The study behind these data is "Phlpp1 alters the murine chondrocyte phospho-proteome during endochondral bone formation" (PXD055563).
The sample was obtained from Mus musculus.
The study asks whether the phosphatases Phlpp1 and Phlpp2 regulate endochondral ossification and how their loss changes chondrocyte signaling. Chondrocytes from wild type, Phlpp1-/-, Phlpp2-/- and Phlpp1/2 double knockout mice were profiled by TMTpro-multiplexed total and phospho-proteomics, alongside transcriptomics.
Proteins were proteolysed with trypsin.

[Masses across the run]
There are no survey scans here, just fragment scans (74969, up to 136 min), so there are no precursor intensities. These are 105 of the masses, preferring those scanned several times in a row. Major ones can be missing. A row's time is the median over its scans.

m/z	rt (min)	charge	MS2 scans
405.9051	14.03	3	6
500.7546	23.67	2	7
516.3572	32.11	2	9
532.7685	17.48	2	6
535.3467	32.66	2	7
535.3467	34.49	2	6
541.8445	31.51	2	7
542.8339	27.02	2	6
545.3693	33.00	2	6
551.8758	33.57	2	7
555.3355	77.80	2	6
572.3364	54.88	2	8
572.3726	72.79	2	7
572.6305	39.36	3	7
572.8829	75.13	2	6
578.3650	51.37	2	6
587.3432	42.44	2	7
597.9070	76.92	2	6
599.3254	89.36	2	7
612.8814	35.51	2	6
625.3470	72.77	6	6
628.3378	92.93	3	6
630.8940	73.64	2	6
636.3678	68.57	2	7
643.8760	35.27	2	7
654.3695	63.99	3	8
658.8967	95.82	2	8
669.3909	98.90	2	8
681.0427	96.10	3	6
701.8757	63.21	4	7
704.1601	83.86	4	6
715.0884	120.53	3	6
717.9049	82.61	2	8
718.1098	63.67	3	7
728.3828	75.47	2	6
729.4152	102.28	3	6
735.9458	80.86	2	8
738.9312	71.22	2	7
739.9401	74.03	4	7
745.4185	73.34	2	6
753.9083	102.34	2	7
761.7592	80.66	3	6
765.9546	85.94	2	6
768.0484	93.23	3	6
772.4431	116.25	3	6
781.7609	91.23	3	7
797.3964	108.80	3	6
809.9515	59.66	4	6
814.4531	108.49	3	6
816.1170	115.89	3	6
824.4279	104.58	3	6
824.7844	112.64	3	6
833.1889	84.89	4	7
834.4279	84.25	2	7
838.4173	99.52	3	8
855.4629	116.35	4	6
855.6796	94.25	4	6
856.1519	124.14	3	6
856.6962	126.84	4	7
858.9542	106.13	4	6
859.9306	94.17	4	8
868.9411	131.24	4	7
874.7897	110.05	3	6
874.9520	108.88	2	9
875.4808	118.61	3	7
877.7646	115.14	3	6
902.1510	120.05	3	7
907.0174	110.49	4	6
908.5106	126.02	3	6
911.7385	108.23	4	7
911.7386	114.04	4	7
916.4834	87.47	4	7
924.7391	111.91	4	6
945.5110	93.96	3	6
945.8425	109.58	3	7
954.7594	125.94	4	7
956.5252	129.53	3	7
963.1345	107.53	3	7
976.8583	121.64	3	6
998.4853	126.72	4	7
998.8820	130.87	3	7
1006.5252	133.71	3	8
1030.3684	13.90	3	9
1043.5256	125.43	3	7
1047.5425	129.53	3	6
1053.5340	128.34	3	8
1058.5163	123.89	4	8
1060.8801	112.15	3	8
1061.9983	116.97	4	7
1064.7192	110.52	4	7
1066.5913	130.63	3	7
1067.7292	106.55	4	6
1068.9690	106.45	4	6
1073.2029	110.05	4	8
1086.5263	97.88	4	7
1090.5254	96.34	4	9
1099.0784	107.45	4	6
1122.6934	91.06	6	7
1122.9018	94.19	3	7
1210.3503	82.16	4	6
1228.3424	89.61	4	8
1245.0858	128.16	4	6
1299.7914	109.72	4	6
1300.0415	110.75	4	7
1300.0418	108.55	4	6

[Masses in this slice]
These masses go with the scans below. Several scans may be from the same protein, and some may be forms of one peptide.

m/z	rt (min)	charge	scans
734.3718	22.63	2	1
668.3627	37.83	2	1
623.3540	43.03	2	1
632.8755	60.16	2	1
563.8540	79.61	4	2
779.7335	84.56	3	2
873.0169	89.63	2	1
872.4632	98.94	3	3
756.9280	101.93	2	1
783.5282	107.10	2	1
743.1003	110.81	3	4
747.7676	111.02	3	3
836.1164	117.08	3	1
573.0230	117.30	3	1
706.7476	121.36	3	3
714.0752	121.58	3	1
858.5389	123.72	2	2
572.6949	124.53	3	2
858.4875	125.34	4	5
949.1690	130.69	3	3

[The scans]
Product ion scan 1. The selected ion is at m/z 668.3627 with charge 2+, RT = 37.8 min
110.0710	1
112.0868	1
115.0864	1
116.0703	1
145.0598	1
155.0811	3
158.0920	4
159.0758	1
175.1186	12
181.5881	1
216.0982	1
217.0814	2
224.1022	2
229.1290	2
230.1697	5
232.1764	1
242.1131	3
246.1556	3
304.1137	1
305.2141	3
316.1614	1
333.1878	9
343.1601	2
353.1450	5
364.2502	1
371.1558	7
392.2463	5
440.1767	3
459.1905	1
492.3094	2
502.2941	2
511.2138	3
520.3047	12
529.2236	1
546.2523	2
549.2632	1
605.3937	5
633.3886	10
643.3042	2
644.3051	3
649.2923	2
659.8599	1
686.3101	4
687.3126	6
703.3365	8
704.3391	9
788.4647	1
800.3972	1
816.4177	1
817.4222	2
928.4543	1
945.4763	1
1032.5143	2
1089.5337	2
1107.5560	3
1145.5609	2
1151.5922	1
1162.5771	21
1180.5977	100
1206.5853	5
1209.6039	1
Annotated peaks:
- 175.1186: y1
- 246.1556: y2
- 333.1878: y3
- 549.2632: y5
- 703.3365: y7
- 816.4177: y8
- 392.2463: b1
- 520.3047: b2
- 633.3886: b3
- 158.0920: y1-NH3
- 229.1290: y2-NH3
- 316.1614: y3-NH3
- 686.3101: y7-NH3
- 502.2941: b2-H2O
- 364.2502: a1
- 492.3094: a2
- 605.3937: a3
- 224.1022: internal PGS-H2O
- 242.1131: internal PGS
- 304.1137: internal SES
- 371.1558: internal PGSE
- 529.2236: internal PGSESA
- 112.0868: R-NH3 immonium
- 305.2141: intact tag
Possible sequences:
1. [+304.2071]-SQLPGSESAR	0.95
From: Hepatoma-derived growth factor-related protein 2 (Hdgfl2, Q3UMU9)

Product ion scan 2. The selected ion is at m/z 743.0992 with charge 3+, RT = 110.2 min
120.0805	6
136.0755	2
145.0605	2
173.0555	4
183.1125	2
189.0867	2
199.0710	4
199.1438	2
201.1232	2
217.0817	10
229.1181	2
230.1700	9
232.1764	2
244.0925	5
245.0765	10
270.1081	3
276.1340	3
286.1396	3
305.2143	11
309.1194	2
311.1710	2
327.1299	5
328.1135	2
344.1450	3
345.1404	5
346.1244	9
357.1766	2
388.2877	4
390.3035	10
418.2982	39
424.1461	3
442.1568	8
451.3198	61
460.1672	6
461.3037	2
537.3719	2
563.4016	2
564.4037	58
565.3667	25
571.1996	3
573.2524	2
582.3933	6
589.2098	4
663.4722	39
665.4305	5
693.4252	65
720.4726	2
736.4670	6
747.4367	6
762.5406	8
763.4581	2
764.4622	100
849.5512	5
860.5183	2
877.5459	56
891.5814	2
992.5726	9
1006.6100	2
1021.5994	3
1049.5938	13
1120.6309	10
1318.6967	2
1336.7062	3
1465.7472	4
Annotated peaks:
- 451.3198: y1
- 564.4037: y2
- 663.4722: y3
- 762.5406: y4
- 891.5814: y5
- 1006.6100: y6
- 418.2982: b1
- 565.3667: b2
- 693.4252: b3
- 764.4622: b4
- 877.5459: b5
- 992.5726: b6
- 1049.5938: b7
- 1120.6309: b8
- 1336.7062: b10
- 1465.7472: b11
- 747.4367: b4-NH3
- 860.5183: b5-NH3
- 1318.6967: b10-H2O
- 390.3035: a1
- 537.3719: a2
- 665.4305: a3
- 736.4670: a4
- 849.5512: a5
- 1021.5994: a7
- 145.0605: internal N[+0.9840]G-CO
- 173.0555: internal N[+0.9840]G
- 189.0867: internal TD-CO
- 199.0710: internal TD-H2O
- 199.1438: internal VV
- 201.1232: internal LN[+0.9840]-CO
- 217.0817: internal TD
- 229.1181: internal LN[+0.9840]
- 244.0925: internal N[+0.9840]GA
- 245.0765: internal DE
- 276.1340: internal FQ
- 286.1396: internal LN[+0.9840]G
- 328.1135: internal TDE-H2O
- 344.1450: internal DEV
- 345.1404: internal N[+0.9840]GAT
- 346.1244: internal TDE
- 357.1766: internal ALN[+0.9840]G
- 120.0805: F immonium
- 305.2143: intact tag
Possible sequences:
1. [+304.2071]-IFQALN[+0.9840]GATDEVVLK[+304.2071]	0.99
From: Procollagen-lysine,2-oxoglutarate 5-dioxygenase 2 (Plod2, Q9R0B9)

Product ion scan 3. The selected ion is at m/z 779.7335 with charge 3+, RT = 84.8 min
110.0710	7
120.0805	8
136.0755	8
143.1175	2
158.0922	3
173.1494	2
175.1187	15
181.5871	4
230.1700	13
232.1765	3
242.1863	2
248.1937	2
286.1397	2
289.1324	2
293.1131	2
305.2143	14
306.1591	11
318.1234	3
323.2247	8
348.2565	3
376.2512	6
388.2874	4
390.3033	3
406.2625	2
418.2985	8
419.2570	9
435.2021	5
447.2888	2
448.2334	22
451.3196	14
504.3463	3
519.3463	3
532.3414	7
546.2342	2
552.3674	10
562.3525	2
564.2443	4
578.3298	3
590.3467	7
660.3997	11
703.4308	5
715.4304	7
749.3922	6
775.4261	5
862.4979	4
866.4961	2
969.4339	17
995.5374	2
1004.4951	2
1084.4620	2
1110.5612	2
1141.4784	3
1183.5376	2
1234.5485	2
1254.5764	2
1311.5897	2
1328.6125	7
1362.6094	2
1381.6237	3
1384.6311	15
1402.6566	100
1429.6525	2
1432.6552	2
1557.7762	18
Annotated peaks:
- 451.3196: y1
- 552.3674: y2
- 715.4304: y3
- 862.4979: y4
- 419.2570: b1
- 532.3414: b2
- 660.3997: b3
- 775.4261: b4
- 1004.4951: b6
- 1234.5485: b8
- 1362.6094: b9
- 504.3463: a2
- 120.0805: F immonium
- 136.0755: Y immonium
- 305.2143: intact tag
Possible sequences:
1. [+304.2071]-NLQDNDDDQLFYTK[+304.2071]	0.99
From: Procollagen-lysine,2-oxoglutarate 5-dioxygenase 2 (Plod2, Q9R0B9)

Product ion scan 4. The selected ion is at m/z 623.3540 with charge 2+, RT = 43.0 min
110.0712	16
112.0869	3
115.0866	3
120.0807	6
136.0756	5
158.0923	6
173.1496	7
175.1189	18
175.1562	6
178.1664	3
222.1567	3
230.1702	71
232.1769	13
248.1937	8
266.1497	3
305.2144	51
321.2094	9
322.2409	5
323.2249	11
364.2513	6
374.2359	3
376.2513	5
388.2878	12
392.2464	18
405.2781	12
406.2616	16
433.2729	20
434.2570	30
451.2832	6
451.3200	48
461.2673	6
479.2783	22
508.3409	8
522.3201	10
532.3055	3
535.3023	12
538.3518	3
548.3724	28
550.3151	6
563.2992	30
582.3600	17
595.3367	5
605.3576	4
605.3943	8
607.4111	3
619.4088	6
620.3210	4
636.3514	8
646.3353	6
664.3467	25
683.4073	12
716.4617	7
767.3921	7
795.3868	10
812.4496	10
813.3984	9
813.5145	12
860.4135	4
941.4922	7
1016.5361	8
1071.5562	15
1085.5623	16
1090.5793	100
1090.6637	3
Annotated peaks: none
Possible sequences: no reliable match

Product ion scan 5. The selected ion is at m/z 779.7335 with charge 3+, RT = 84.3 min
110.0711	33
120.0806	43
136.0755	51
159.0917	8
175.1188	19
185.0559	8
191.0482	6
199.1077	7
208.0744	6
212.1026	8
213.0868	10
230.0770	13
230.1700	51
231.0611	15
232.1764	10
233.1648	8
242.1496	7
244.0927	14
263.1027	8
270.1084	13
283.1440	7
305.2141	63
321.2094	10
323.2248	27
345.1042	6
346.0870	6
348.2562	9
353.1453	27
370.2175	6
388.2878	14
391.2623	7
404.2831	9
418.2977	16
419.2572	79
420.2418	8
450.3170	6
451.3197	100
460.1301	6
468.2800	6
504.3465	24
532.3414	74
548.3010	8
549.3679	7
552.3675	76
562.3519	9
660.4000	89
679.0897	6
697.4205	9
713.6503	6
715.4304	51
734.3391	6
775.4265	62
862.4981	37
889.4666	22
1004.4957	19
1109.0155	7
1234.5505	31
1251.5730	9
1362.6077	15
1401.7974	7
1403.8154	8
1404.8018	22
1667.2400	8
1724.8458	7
The same precursor as scan 3 and at about the same time. Shared peaks include that scan's b4, b6, b8, b9, y1, y2, y3 and y4.
Annotated peaks:
- 451.3197: y1
- 552.3675: y2
- 715.4304: y3
- 862.4981: y4
- 419.2572: b1
- 532.3414: b2
- 660.4000: b3
- 775.4265: b4
- 889.4666: b5
- 1004.4957: b6
- 1234.5505: b8
- 1362.6077: b9
- 697.4205: y3-H2O
- 391.2623: a1
- 504.3465: a2
- 230.0770: internal DN
- 231.0611: internal DD
- 242.1496: internal LQ
- 244.0927: internal QD
- 345.1042: internal DND
- 346.0870: internal DDD
- 460.1301: internal DNDD
- 120.0806: F immonium
- 136.0755: Y immonium
- 305.2141: intact tag
Possible sequences:
1. [+304.2071]-NLQDNDDDQLFYTK[+304.2071]	0.99
From: Procollagen-lysine,2-oxoglutarate 5-dioxygenase 2 (Plod2, Q9R0B9)

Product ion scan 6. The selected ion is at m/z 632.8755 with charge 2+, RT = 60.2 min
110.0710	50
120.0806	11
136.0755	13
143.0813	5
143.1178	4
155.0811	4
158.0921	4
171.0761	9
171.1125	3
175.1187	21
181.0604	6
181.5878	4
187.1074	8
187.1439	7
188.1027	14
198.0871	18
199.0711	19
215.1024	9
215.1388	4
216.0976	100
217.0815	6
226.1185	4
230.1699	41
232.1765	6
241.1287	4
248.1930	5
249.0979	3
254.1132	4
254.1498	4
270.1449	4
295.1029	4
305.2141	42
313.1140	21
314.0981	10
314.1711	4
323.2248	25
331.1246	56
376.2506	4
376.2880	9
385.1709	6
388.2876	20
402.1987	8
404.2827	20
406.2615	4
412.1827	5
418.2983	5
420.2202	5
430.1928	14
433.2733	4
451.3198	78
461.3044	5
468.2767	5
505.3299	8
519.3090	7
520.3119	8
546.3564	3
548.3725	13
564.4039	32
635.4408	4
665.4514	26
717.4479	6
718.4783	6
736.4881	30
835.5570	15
Annotated peaks:
- 451.3198: y1
- 564.4039: y2
- 665.4514: y3
- 736.4881: y4
- 835.5570: y5
- 216.0976: b2
- 331.1246: b3
- 430.1928: b4
- 718.4783: y4-H2O
- 198.0871: b2-H2O
- 199.0711: b2-NH3
- 313.1140: b3-H2O
- 314.0981: b3-NH3
- 412.1827: b4-H2O
- 188.1027: a2
- 402.1987: a4
- 143.1178: internal VA-CO
- 171.1125: internal VA
- 187.1074: internal DV-CO
- 187.1439: internal TL-CO
- 215.1024: internal DV
- 215.1388: internal TL
- 217.0815: internal TD
- 314.1711: internal DVV
- 305.2141: intact tag
Possible sequences:
1. NTDVVATLK[+304.2071]	0.99
From: Hepatoma-derived growth factor-related protein 2 (Hdgfl2, Q3UMU9)

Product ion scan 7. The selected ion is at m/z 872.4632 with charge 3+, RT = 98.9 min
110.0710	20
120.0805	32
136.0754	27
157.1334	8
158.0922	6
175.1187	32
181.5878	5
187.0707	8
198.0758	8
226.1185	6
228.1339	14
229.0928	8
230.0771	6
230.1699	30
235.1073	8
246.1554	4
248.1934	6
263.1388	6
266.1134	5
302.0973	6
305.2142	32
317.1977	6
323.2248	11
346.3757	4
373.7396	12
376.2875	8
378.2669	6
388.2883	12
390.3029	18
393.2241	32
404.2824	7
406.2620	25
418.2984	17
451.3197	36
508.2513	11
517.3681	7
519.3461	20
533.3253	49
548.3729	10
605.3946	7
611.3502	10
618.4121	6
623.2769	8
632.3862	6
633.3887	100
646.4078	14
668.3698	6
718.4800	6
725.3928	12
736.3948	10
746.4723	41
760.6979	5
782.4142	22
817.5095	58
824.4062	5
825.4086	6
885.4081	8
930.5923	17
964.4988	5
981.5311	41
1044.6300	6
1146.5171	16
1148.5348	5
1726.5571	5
Annotated peaks:
- 451.3197: y1
- 611.3502: y2
- 668.3698: y3
- 725.3928: y4
- 782.4142: y5
- 406.2620: b1
- 519.3461: b2
- 633.3887: b3
- 746.4723: b4
- 817.5095: b5
- 930.5923: b6
- 1044.6300: b7
- 378.2669: a1
- 605.3946: a3
- 718.4800: a4
- 302.0973: internal GED
- 120.0805: F immonium
- 305.2142: intact tag
Possible sequences:
1. [+304.2071]-TINIALNNVGEDFQGGGC[+57.0215]K[+304.2071]	0.99
From: Procollagen-lysine,2-oxoglutarate 5-dioxygenase 2 (Plod2, Q9R0B9)

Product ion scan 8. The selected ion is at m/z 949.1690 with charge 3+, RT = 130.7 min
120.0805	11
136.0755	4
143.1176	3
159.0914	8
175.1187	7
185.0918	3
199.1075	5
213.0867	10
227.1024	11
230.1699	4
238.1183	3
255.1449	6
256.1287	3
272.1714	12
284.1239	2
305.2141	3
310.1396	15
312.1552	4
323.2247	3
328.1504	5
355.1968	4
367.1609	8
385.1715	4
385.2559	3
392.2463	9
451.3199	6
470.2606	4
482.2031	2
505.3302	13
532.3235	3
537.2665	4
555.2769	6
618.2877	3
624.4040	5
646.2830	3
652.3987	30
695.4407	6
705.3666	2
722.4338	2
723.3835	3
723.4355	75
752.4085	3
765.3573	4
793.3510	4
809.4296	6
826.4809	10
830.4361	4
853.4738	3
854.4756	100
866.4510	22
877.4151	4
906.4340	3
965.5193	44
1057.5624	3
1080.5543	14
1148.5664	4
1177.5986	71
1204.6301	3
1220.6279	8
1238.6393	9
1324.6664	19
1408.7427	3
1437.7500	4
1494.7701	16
Annotated peaks:
- 175.1187: y1
- 272.1714: y2
- 385.2559: y3
- 532.3235: y4
- 752.4085: y6
- 809.4296: y7
- 866.4510: y8
- 965.5193: y9
- 1177.5986: y11
- 1324.6664: y12
- 1437.7500: y13
- 1494.7701: y14
- 392.2463: b1
- 505.3302: b2
- 652.3987: b3
- 723.4355: b4
- 854.4756: b5
- 1238.6393: b9
- 1408.7427: b11
- 255.1449: y2-NH3
- 1220.6279: b9-H2O
- 624.4040: a3
- 695.4407: a4
- 826.4809: a5
- 185.0918: internal PD-CO
- 199.1075: internal PE-CO
- 213.0867: internal PD
- 227.1024: internal PE
- 310.1396: internal PET-H2O
- 312.1552: internal PDV
- 328.1504: internal PET
- 385.1715: internal PETG
- 555.2769: internal PETGIG
- 120.0805: F immonium
- 136.0755: Y immonium
- 305.2141: intact tag
Possible sequences:
1. [+304.2071]-SLFAMPETGIGLFPDVGGGYFLPR	0.99
From: 3-hydroxyisobutyryl-CoA hydrolase, mitochondrial (Hibch, Q8QZS1)

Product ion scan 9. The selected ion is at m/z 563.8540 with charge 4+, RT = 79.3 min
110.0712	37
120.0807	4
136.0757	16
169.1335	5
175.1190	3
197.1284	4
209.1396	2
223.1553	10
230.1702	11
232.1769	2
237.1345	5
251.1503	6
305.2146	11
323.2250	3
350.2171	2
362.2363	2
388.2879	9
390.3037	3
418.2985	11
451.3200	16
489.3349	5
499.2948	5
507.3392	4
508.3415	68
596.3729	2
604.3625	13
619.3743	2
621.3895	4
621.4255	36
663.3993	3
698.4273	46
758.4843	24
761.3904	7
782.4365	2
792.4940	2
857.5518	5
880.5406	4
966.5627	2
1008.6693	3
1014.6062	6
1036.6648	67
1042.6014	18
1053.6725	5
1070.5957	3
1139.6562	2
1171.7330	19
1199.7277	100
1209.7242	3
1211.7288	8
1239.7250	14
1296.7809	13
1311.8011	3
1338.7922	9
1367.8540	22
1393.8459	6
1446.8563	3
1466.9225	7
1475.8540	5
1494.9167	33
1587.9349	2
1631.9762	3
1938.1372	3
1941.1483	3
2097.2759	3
Annotated peaks:
- 451.3200: y1
- 508.3415: y2
- 621.4255: y3
- 758.4843: y4
- 857.5518: y5
- 1053.6725: y7
- 418.2985: b1
- 489.3349: b2
- 604.3625: b3
- 1036.6648: b4
- 1199.7277: b5
- 1296.7809: b6
- 698.4273: b7++
- 1494.9167: b8
- 1631.9762: b9
- 390.3037: a1
- 1008.6693: a4
- 1171.7330: a5
- 1466.9225: a8
- 169.1335: internal PV-CO
- 197.1284: internal PV
- 209.1396: internal VH-CO
- 223.1553: internal HI-CO
- 237.1345: internal VH
- 251.1503: internal HI
- 350.2171: internal VHI
- 596.3729: internal K[+304.2071]Y
- 619.3743: internal ADK[+304.2071]
- 782.4365: internal ADK[+304.2071]Y
- 792.4940: internal K[+304.2071]YPV
- 110.0712: H immonium
- 136.0757: Y immonium
- 305.2146: intact tag
Possible sequences:
1. [+304.2071]-LADK[+304.2071]YPVVHIGK[+304.2071]	0.99
From: Procollagen-lysine,2-oxoglutarate 5-dioxygenase 2 (Plod2, Q9R0B9)

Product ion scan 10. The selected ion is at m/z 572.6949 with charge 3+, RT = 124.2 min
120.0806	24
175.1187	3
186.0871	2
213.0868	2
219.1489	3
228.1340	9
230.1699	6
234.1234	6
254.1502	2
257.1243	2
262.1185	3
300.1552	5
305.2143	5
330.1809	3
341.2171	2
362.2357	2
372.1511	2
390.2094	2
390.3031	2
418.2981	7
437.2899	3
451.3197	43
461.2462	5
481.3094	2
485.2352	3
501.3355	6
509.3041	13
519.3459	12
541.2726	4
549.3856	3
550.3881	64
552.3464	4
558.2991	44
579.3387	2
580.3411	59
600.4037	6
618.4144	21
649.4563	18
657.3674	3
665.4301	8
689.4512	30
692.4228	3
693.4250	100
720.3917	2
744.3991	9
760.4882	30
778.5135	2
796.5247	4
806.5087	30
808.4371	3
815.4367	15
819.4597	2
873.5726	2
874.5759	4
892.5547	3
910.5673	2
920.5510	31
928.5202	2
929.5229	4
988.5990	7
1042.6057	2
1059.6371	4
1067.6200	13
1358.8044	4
Annotated peaks:
- 451.3197: y1
- 550.3881: y2
- 649.4563: y3
- 796.5247: y4
- 910.5673: y5
- 362.2357: b1
- 509.3041: b2
- 580.3411: b3
- 693.4250: b4
- 806.5087: b5
- 920.5510: b6
- 1067.6200: b7
- 778.5135: y4-H2O
- 481.3094: a2
- 552.3464: a3
- 665.4301: a4
- 892.5547: a6
- 228.1340: internal LN
- 234.1234: internal NF-CO
- 262.1185: internal NF
- 341.2171: internal LLN
- 120.0806: F immonium
- 305.2143: intact tag
Possible sequences:
1. [+304.2071]-GFALLNFVVK[+304.2071]	0.99
From: Procollagen-lysine,2-oxoglutarate 5-dioxygenase 2 (Plod2, Q9R0B9)

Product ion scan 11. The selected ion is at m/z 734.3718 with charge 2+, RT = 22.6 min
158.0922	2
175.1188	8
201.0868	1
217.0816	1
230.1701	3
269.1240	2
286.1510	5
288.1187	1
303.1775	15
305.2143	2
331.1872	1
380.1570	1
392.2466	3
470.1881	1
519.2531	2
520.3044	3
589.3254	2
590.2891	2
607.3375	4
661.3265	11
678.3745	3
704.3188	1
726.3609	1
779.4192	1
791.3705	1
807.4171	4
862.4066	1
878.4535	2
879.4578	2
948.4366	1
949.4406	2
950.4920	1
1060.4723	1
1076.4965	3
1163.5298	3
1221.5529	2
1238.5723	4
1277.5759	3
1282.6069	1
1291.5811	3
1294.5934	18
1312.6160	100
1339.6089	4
Annotated peaks:
- 175.1188: y1
- 303.1775: y2
- 519.2531: y4
- 590.2891: y5
- 661.3265: y6
- 948.4366: y9
- 1076.4965: y10
- 392.2466: b1
- 520.3044: b2
- 607.3375: b3
- 678.3745: b4
- 807.4171: b5
- 878.4535: b6
- 158.0922: y1-NH3
- 286.1510: y2-NH3
- 589.3254: b3-H2O
- 779.4192: a5
- 288.1187: internal SAE
- 305.2143: intact tag
Possible sequences:
1. [+304.2071]-SQSAEAASEQR	0.99
From: WASH complex subunit 2 (Washc2, Q6PGL7)

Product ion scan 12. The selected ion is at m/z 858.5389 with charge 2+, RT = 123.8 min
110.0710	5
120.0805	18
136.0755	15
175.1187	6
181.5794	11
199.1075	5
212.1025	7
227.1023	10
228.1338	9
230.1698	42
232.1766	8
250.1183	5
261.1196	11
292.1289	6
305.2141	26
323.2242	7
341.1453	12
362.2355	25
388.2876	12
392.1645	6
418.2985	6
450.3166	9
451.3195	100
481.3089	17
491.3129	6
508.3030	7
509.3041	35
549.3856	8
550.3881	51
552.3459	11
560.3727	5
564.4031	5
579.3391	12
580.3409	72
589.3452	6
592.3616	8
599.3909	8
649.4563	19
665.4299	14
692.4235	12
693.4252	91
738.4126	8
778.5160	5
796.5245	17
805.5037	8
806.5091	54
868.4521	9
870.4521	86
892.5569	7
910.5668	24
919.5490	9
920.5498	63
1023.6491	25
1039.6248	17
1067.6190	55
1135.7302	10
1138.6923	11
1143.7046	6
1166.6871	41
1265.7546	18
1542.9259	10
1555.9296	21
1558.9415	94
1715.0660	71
The same neutral mass as scan 10, at another charge and at about the same time. The peaks in common include scan 10's b5, b6, b7, y1, y2, y3, y4 and y5.
Annotated peaks:
- 451.3195: y1
- 550.3881: y2
- 649.4563: y3
- 796.5245: y4
- 910.5668: y5
- 1023.6491: y6
- 362.2355: b1
- 509.3041: b2
- 580.3409: b3
- 693.4252: b4
- 806.5091: b5
- 920.5498: b6
- 1067.6190: b7
- 1166.6871: b8
- 1265.7546: b9
- 778.5160: y4-H2O
- 481.3089: a2
- 552.3459: a3
- 665.4299: a4
- 892.5569: a6
- 1039.6248: a7
- 1138.6923: a8
- 228.1338: internal LN
- 120.0805: F immonium
- 305.2141: intact tag
Possible sequences:
1. [+304.2071]-GFALLNFVVK[+304.2071]	0.99
From: Procollagen-lysine,2-oxoglutarate 5-dioxygenase 2 (Plod2, Q9R0B9)

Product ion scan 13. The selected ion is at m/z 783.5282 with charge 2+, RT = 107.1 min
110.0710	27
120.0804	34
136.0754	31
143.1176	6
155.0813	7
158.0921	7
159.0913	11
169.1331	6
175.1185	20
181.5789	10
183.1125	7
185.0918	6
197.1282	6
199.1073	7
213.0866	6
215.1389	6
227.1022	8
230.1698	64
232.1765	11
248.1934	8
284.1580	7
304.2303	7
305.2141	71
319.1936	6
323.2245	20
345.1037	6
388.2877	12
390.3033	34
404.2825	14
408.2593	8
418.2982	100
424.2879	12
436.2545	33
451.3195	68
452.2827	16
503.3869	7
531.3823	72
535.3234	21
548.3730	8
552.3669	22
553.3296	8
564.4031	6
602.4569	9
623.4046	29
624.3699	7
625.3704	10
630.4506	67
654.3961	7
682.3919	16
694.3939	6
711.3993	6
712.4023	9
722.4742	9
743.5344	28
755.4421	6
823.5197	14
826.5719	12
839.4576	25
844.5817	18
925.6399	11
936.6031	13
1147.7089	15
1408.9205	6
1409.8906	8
Annotated peaks:
- 451.3195: y1
- 552.3669: y2
- 623.4046: y3
- 722.4742: y4
- 823.5197: y5
- 936.6031: y6
- 418.2982: b1
- 531.3823: b2
- 630.4506: b3
- 743.5344: b4
- 844.5817: b5
- 826.5719: b5-H2O
- 925.6399: b6-H2O
- 390.3033: a1
- 503.3869: a2
- 602.4569: a3
- 197.1282: internal IT-H2O
- 215.1389: internal IT
- 305.2141: intact tag
Possible sequences:
1. [+304.2071]-LLVITVATK[+304.2071]	0.55
2. [+304.2071]-LLVLTVATK[+304.2071]	0.40
From: Procollagen-lysine,2-oxoglutarate 5-dioxygenase 2 (Plod2, Q9R0B9) (or a close relative)

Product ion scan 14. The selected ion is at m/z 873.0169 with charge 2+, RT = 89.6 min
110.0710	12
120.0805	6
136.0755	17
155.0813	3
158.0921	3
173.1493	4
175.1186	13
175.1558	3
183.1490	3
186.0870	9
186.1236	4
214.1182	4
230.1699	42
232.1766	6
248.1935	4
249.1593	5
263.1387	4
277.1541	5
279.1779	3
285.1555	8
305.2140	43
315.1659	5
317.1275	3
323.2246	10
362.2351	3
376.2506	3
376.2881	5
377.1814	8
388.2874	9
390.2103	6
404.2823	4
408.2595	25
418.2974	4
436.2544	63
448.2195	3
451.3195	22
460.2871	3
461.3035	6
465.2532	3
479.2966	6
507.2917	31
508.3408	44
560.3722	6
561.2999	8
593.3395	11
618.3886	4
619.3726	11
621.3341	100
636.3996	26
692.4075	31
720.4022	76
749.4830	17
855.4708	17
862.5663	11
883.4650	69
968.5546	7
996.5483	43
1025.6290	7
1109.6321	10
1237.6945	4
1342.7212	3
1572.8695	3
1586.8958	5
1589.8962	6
Annotated peaks:
- 451.3195: y1
- 508.3408: y2
- 636.3996: y3
- 749.4830: y4
- 862.5663: y5
- 1025.6290: y6
- 436.2544: b1
- 507.2917: b2
- 621.3341: b3
- 720.4022: b4
- 883.4650: b5
- 996.5483: b6
- 1109.6321: b7
- 1237.6945: b8
- 618.3886: y3-H2O
- 619.3726: y3-NH3
- 408.2595: a1
- 479.2966: a2
- 593.3395: a3
- 692.4075: a4
- 855.4708: a5
- 968.5546: a6
- 158.0921: internal AN-CO
- 186.0870: internal AN
- 186.1236: internal NV-CO
- 214.1182: internal NV
- 249.1593: internal YL-CO
- 263.1387: internal VY
- 277.1541: internal YL
- 285.1555: internal ANV
- 377.1814: internal NVY
- 448.2195: internal ANVY
- 136.0755: Y immonium
- 305.2140: intact tag
Possible sequences:
1. [+304.2071]-MANVYLIQGK[+304.2071]	0.99
From: Procollagen-lysine,2-oxoglutarate 5-dioxygenase 2 (Plod2, Q9R0B9)

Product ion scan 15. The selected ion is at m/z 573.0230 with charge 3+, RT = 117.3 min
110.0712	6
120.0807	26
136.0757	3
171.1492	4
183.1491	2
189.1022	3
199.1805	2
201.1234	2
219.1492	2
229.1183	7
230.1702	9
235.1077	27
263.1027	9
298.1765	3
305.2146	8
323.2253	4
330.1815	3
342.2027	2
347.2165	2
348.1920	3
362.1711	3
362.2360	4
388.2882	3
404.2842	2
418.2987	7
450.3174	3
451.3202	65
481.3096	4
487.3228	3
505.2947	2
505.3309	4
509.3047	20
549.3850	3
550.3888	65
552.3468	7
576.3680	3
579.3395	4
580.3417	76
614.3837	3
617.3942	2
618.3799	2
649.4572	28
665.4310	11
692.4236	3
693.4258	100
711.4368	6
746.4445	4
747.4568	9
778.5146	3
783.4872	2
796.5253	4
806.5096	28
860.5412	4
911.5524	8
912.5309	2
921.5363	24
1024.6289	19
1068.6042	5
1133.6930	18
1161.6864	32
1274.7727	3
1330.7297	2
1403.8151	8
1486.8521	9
Against scan 12, this peptide measures about 0.98 Da heavier. Recurring here: scan 12's b2, b3, b4, b5, y1, y2, y3 and y4. Moved by the same mass: that scan's b6 to 921.5363, b7 to 1068.6042, y5 to 911.5524, y6 to 1024.6289.
Annotated peaks:
- 451.3202: y1
- 550.3888: y2
- 649.4572: y3
- 796.5253: y4
- 911.5524: y5
- 1024.6289: y6
- 362.2360: b1
- 509.3047: b2
- 580.3417: b3
- 693.4258: b4
- 806.5096: b5
- 921.5363: b6
- 1068.6042: b7
- 778.5146: y4-H2O
- 481.3096: a2
- 552.3468: a3
- 665.4310: a4
- 201.1234: internal LN[+0.9840]-CO
- 229.1183: internal LN[+0.9840]
- 235.1077: internal N[+0.9840]F-CO
- 263.1027: internal N[+0.9840]F
- 342.2027: internal LLN[+0.9840]
- 362.1711: internal N[+0.9840]FV
- 120.0807: F immonium
- 305.2146: intact tag
Possible sequences:
1. [+304.2071]-GFALLN[+0.9840]FVVK[+304.2071]	0.99
From: Procollagen-lysine,2-oxoglutarate 5-dioxygenase 2 (Plod2, Q9R0B9)

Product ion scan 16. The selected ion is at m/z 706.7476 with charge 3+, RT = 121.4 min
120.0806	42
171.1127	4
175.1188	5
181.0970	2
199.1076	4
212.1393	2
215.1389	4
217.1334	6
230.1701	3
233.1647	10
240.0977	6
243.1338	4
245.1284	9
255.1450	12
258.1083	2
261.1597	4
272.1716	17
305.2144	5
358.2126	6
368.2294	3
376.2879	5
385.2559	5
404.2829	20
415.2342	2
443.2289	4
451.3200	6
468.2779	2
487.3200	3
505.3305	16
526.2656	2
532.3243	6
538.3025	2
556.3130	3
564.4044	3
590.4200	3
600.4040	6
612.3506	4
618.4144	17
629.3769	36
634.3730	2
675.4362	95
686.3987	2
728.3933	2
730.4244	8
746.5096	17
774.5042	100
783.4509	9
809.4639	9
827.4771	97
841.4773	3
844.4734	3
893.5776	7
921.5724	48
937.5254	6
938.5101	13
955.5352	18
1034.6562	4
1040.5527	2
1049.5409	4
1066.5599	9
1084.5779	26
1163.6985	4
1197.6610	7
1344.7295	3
Annotated peaks:
- 175.1188: y1
- 272.1716: y2
- 385.2559: y3
- 532.3243: y4
- 629.3769: y5
- 730.4244: y6
- 827.4771: y7
- 955.5352: y8
- 1084.5779: y9
- 1197.6610: y10
- 1344.7295: y11
- 404.2829: b1
- 505.3305: b2
- 618.4144: b3
- 675.4362: b4
- 774.5042: b5
- 921.5724: b6
- 1034.6562: b7
- 1163.6985: b8
- 255.1450: y2-NH3
- 368.2294: y3-NH3
- 612.3506: y5-NH3
- 809.4639: y7-H2O
- 937.5254: y8-H2O
- 938.5101: y8-NH3
- 1066.5599: y9-H2O
- 487.3200: b2-H2O
- 600.4040: b3-H2O
- 376.2879: a1
- 590.4200: a3
- 746.5096: a5
- 893.5776: a6
- 171.1127: internal LG
- 181.0970: internal PT-H2O
- 199.1076: internal PT
- 215.1389: internal TL
- 217.1334: internal PF-CO
- 233.1647: internal FI-CO
- 240.0977: internal EQ-H2O
- 243.1338: internal IE
- 245.1284: internal PF
- 258.1083: internal EQ
- 261.1597: internal FI
- 358.2126: internal PFL
- 443.2289: internal PTPF
- 556.3130: internal PTPFL
- 120.0806: F immonium
- 305.2144: intact tag
Possible sequences:
1. [+304.2071]-VTLGVFIEQPTPFLPR	0.99
From: Procollagen-lysine,2-oxoglutarate 5-dioxygenase 2 (Plod2, Q9R0B9)

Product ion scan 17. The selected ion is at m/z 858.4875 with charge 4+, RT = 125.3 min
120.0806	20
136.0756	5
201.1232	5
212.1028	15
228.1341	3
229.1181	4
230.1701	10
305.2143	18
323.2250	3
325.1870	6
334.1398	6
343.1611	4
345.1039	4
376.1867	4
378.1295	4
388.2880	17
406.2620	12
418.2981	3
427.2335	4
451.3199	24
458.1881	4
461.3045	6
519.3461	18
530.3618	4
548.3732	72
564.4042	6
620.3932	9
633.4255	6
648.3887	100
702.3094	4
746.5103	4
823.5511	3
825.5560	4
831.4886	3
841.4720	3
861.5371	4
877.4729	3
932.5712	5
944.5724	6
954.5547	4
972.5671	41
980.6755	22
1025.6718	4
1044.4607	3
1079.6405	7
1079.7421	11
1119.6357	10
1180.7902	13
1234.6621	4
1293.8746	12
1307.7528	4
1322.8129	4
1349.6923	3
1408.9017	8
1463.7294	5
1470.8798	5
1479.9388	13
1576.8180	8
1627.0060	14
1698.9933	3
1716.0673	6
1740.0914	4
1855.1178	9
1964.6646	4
Annotated peaks:
- 451.3199: y1
- 548.3732: y2
- 980.6755: y3
- 1079.7421: y4
- 1180.7902: y5
- 1293.8746: y6
- 1408.9017: y7
- 1479.9388: y8
- 1627.0060: y9
- 1740.0914: y10
- 1855.1178: y11
- 406.2620: b1
- 519.3461: b2
- 648.3887: b3
- 972.5671: b6
- 1119.6357: b7
- 1234.6621: b8
- 1349.6923: b9
- 1463.7294: b10
- 1576.8180: b11
- 530.3618: y2-H2O
- 861.5371: y10-H2O++
- 841.4720: b5-H2O
- 954.5547: b6-H2O
- 620.3932: a3
- 944.5724: a6
- 201.1232: internal TV
- 212.1028: internal PN
- 228.1341: internal NL
- 229.1181: internal ID
- 325.1870: internal PNL
- 334.1398: internal FAD
- 343.1611: internal DNI
- 345.1039: internal DDN
- 376.1867: internal LFD
- 378.1295: internal FDD
- 458.1881: internal DDNI
- 633.4255: internal TVK[+304.2071]
- 702.3094: internal PNLFDD
- 746.5103: internal LTVK[+304.2071]
- 120.0806: F immonium
- 305.2143: intact tag
Possible sequences:
1. [+304.2071]-TLEPNLFDDNIDIFADLTVK[+304.2071]PK[+304.2071]	0.99
From: WASH complex subunit 2 (Washc2, Q6PGL7)

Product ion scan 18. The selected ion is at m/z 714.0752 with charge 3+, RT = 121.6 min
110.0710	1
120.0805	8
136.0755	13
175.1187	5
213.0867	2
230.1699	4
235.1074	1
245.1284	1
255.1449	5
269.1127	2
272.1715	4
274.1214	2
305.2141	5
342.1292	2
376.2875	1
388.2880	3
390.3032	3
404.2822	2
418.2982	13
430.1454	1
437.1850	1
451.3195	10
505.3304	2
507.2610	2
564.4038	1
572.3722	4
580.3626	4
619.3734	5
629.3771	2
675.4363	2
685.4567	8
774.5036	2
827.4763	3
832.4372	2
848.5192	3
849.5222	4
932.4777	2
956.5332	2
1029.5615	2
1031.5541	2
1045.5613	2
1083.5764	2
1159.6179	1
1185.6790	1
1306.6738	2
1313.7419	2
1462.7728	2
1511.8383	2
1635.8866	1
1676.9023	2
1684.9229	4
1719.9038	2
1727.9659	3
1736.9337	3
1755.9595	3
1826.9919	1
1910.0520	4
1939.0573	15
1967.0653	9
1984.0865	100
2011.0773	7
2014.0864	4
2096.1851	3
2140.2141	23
Compared with scan 16, the neutral mass is about 21.98 Da heavier. Shared peaks include that scan's b1, b2, b4, b5, y1, y2, y5 and y7. Shifted by that mass: that scan's b8 to 1185.6790.
Annotated peaks:
- 175.1187: y1
- 272.1715: y2
- 629.3771: y5
- 827.4763: y7
- 1635.8866: y14
- 1736.9337: y15
- 404.2822: b1
- 505.3304: b2
- 675.4363: b4
- 774.5036: b5
- 1185.6790: b8
- 1313.7419: b9
- 1511.8383: b11
- 1755.9595: b13
- 255.1449: y2-NH3
- 1719.9038: y15-NH3
- 376.2875: a1
- 1727.9659: a13
- 2140.2141: prec
- 120.0805: F immonium
- 305.2141: intact tag
Possible sequences:
1. [+304.2071]-VTLGVFIEQPTPFLPR and a sodium ion in place of a proton (+21.982 Da), position not fixed by the fragments	0.90
From: Procollagen-lysine,2-oxoglutarate 5-dioxygenase 2 (Plod2, Q9R0B9)

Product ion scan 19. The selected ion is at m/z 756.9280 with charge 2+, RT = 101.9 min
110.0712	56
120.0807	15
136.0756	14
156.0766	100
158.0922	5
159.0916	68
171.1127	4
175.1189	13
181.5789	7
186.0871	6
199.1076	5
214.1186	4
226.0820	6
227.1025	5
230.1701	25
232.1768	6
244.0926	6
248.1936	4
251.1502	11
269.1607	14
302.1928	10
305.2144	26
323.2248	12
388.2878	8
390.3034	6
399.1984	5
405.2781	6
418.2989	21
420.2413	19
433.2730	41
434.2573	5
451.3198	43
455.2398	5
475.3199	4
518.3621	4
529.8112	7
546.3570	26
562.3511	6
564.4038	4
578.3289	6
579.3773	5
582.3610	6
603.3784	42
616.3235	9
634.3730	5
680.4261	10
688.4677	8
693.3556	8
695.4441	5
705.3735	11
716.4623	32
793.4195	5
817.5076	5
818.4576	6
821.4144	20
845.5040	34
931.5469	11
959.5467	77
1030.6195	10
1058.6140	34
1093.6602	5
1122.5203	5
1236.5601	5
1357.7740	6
Annotated peaks:
- 156.0766: y1
- 269.1607: y2
- 455.2398: y3
- 399.1984: y6++
- 433.2730: b1
- 546.3570: b2
- 603.3784: b3
- 716.4623: b4
- 845.5040: b5
- 959.5467: b6
- 1058.6140: b7
- 1357.7740: b9
- 251.1502: y2-H2O
- 405.2781: a1
- 518.3621: a2
- 688.4677: a4
- 817.5076: a5
- 931.5469: a6
- 1030.6195: a7
- 171.1127: internal IG
- 214.1186: internal NV
- 226.0820: internal EN-H2O
- 244.0926: internal EN
- 110.0712: H immonium
- 159.0916: W immonium
- 305.2144: intact tag
Possible sequences:
1. [+304.2071]-QIGLENVWLH	0.99
From: Procollagen-lysine,2-oxoglutarate 5-dioxygenase 2 (Plod2, Q9R0B9)

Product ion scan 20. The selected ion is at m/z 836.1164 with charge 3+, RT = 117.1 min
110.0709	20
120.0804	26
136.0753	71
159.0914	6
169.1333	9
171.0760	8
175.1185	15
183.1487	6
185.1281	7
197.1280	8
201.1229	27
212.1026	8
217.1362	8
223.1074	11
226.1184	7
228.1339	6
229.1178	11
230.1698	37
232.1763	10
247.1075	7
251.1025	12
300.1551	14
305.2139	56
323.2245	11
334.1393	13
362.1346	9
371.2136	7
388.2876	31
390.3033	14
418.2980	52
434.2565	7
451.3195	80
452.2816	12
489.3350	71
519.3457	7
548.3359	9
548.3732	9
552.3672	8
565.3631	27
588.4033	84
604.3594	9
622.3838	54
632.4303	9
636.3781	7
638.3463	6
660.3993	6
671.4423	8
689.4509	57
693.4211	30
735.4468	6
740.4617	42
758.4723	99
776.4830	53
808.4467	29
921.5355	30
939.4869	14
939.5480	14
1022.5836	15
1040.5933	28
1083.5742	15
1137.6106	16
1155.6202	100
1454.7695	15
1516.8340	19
Annotated peaks:
- 451.3195: y1
- 565.3631: y2
- 622.3838: y3
- 693.4211: y4
- 808.4467: y5
- 939.4869: y6
- 418.2980: b1
- 489.3350: b2
- 588.4033: b3
- 689.4509: b4
- 776.4830: b5
- 939.5480: b6
- 1040.5933: b7
- 1155.6202: b8
- 1454.7695: b11
- 548.3359: y2-NH3
- 671.4423: b4-H2O
- 758.4723: b5-H2O
- 921.5355: b6-H2O
- 1022.5836: b7-H2O
- 1137.6106: b8-H2O
- 390.3033: a1
- 185.1281: internal IA
- 201.1229: internal VT
- 223.1074: internal SY-CO
- 229.1178: internal DI
- 251.1025: internal SY
- 300.1551: internal DIA
- 136.0753: Y immonium
- 305.2139: intact tag
Possible sequences:
1. [+304.2071]-LAVTSYTDIADLMDAGNK[+304.2071]	0.99
From: Kinesin-like protein KIF1B (Kif1b, Q60575)

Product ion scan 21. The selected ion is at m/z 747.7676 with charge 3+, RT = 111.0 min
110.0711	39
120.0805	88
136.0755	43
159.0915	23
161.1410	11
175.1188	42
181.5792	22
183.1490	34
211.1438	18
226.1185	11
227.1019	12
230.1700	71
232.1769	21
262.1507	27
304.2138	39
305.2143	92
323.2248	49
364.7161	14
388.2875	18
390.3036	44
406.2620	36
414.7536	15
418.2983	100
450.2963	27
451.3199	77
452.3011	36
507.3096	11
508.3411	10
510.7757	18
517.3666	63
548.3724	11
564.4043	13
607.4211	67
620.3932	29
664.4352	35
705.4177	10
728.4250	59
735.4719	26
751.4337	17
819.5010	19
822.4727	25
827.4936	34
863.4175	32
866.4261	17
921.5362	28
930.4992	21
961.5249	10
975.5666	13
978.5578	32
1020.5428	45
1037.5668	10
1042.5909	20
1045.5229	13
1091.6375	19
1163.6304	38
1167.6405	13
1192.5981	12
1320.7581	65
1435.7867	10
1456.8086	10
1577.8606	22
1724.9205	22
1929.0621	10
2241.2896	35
Annotated peaks:
- 175.1188: y1
- 607.4211: y2
- 304.2138: y2++
- 819.5010: y4
- 1037.5668: y5
- 1320.7581: y8
- 1435.7867: y9
- 1577.8606: y11
- 1724.9205: y12
- 418.2983: b1
- 517.3666: b2
- 664.4352: b3
- 735.4719: b4
- 921.5362: b6
- 978.5578: b7
- 1091.6375: b8
- 705.4177: y3-NH3
- 1020.5428: y5-NH3
- 510.7757: y5-NH3++
- 390.3036: a1
- 2241.2896: prec
- 120.0805: F immonium
- 159.0915: W immonium
- 305.2143: intact tag
Possible sequences:
1. [+304.2071]-IVFAADGLLW[+31.9898]PDK[+304.2071]R	0.90
From: Procollagen-lysine,2-oxoglutarate 5-dioxygenase 2 (Plod2, Q9R0B9)

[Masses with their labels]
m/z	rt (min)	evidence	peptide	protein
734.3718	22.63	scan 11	[+304.2071]-SQSAEAASEQR	Washc2
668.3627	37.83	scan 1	[+304.2071]-SQLPGSESAR	Hdgfl2
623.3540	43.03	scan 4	unknown	-
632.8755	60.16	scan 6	NTDVVATLK[+304.2071]	Hdgfl2
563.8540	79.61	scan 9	[+304.2071]-LADK[+304.2071]YPVVHIGK[+304.2071]	Plod2
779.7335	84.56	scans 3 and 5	[+304.2071]-NLQDNDDDQLFYTK[+304.2071]	Plod2
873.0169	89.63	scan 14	[+304.2071]-MANVYLIQGK[+304.2071]	Plod2
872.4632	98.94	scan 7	[+304.2071]-TINIALNNVGEDFQGGGC[+57.0215]K[+304.2071]	Plod2
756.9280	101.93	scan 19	[+304.2071]-QIGLENVWLH	Plod2
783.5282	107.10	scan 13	[+304.2071]-LLVITVATK[+304.2071] (I or L uncertain)	Plod2 (or a close relative)
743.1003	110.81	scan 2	[+304.2071]-IFQALN[+0.9840]GATDEVVLK[+304.2071]	Plod2
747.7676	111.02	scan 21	[+304.2071]-IVFAADGLLW[+31.9898]PDK[+304.2071]R	Plod2
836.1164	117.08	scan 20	[+304.2071]-LAVTSYTDIADLMDAGNK[+304.2071]	Kif1b
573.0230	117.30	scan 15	[+304.2071]-GFALLN[+0.9840]FVVK[+304.2071]	Plod2
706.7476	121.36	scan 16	[+304.2071]-VTLGVFIEQPTPFLPR	Plod2
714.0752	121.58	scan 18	[+304.2071]-VTLGVFIEQPTPFLPR, carrying a sodium ion in place of a proton (+21.982 Da) at an undetermined site	Plod2
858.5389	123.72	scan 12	[+304.2071]-GFALLNFVVK[+304.2071]	Plod2
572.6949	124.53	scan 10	[+304.2071]-GFALLNFVVK[+304.2071]	Plod2
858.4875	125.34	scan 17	[+304.2071]-TLEPNLFDDNIDIFADLTVK[+304.2071]PK[+304.2071]	Washc2
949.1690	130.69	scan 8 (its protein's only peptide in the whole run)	[+304.2071]-SLFAMPETGIGLFPDVGGGYFLPR	Hibch (rests on one peptide)

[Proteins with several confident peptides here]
- Scans 1 and 6: 2 peptides of Hepatoma-derived growth factor-related protein 2 (Hdgfl2, Q3UMU9). These scans cover residues 412-421 and 512-520 of its 669 residues.
- Scans 2, 3, 5, 7, 9, 10, 12, 13, 14, 15, 16, 18, 19 and 21: 10 peptides of Procollagen-lysine,2-oxoglutarate 5-dioxygenase 2 (Plod2, Q9R0B9). These scans cover residues 39-47, 136-161, 184-197, 218-232, 298-313, 461-470, 615-624, 645-654 and 673-691 of its 737 residues. 1 of the peptides could also come from a close relative.
- Scans 11 and 17: 2 peptides of WASH complex subunit 2 (Washc2, Q6PGL7). These scans cover residues 1250-1271 and 1305-1315 of its 1334 residues.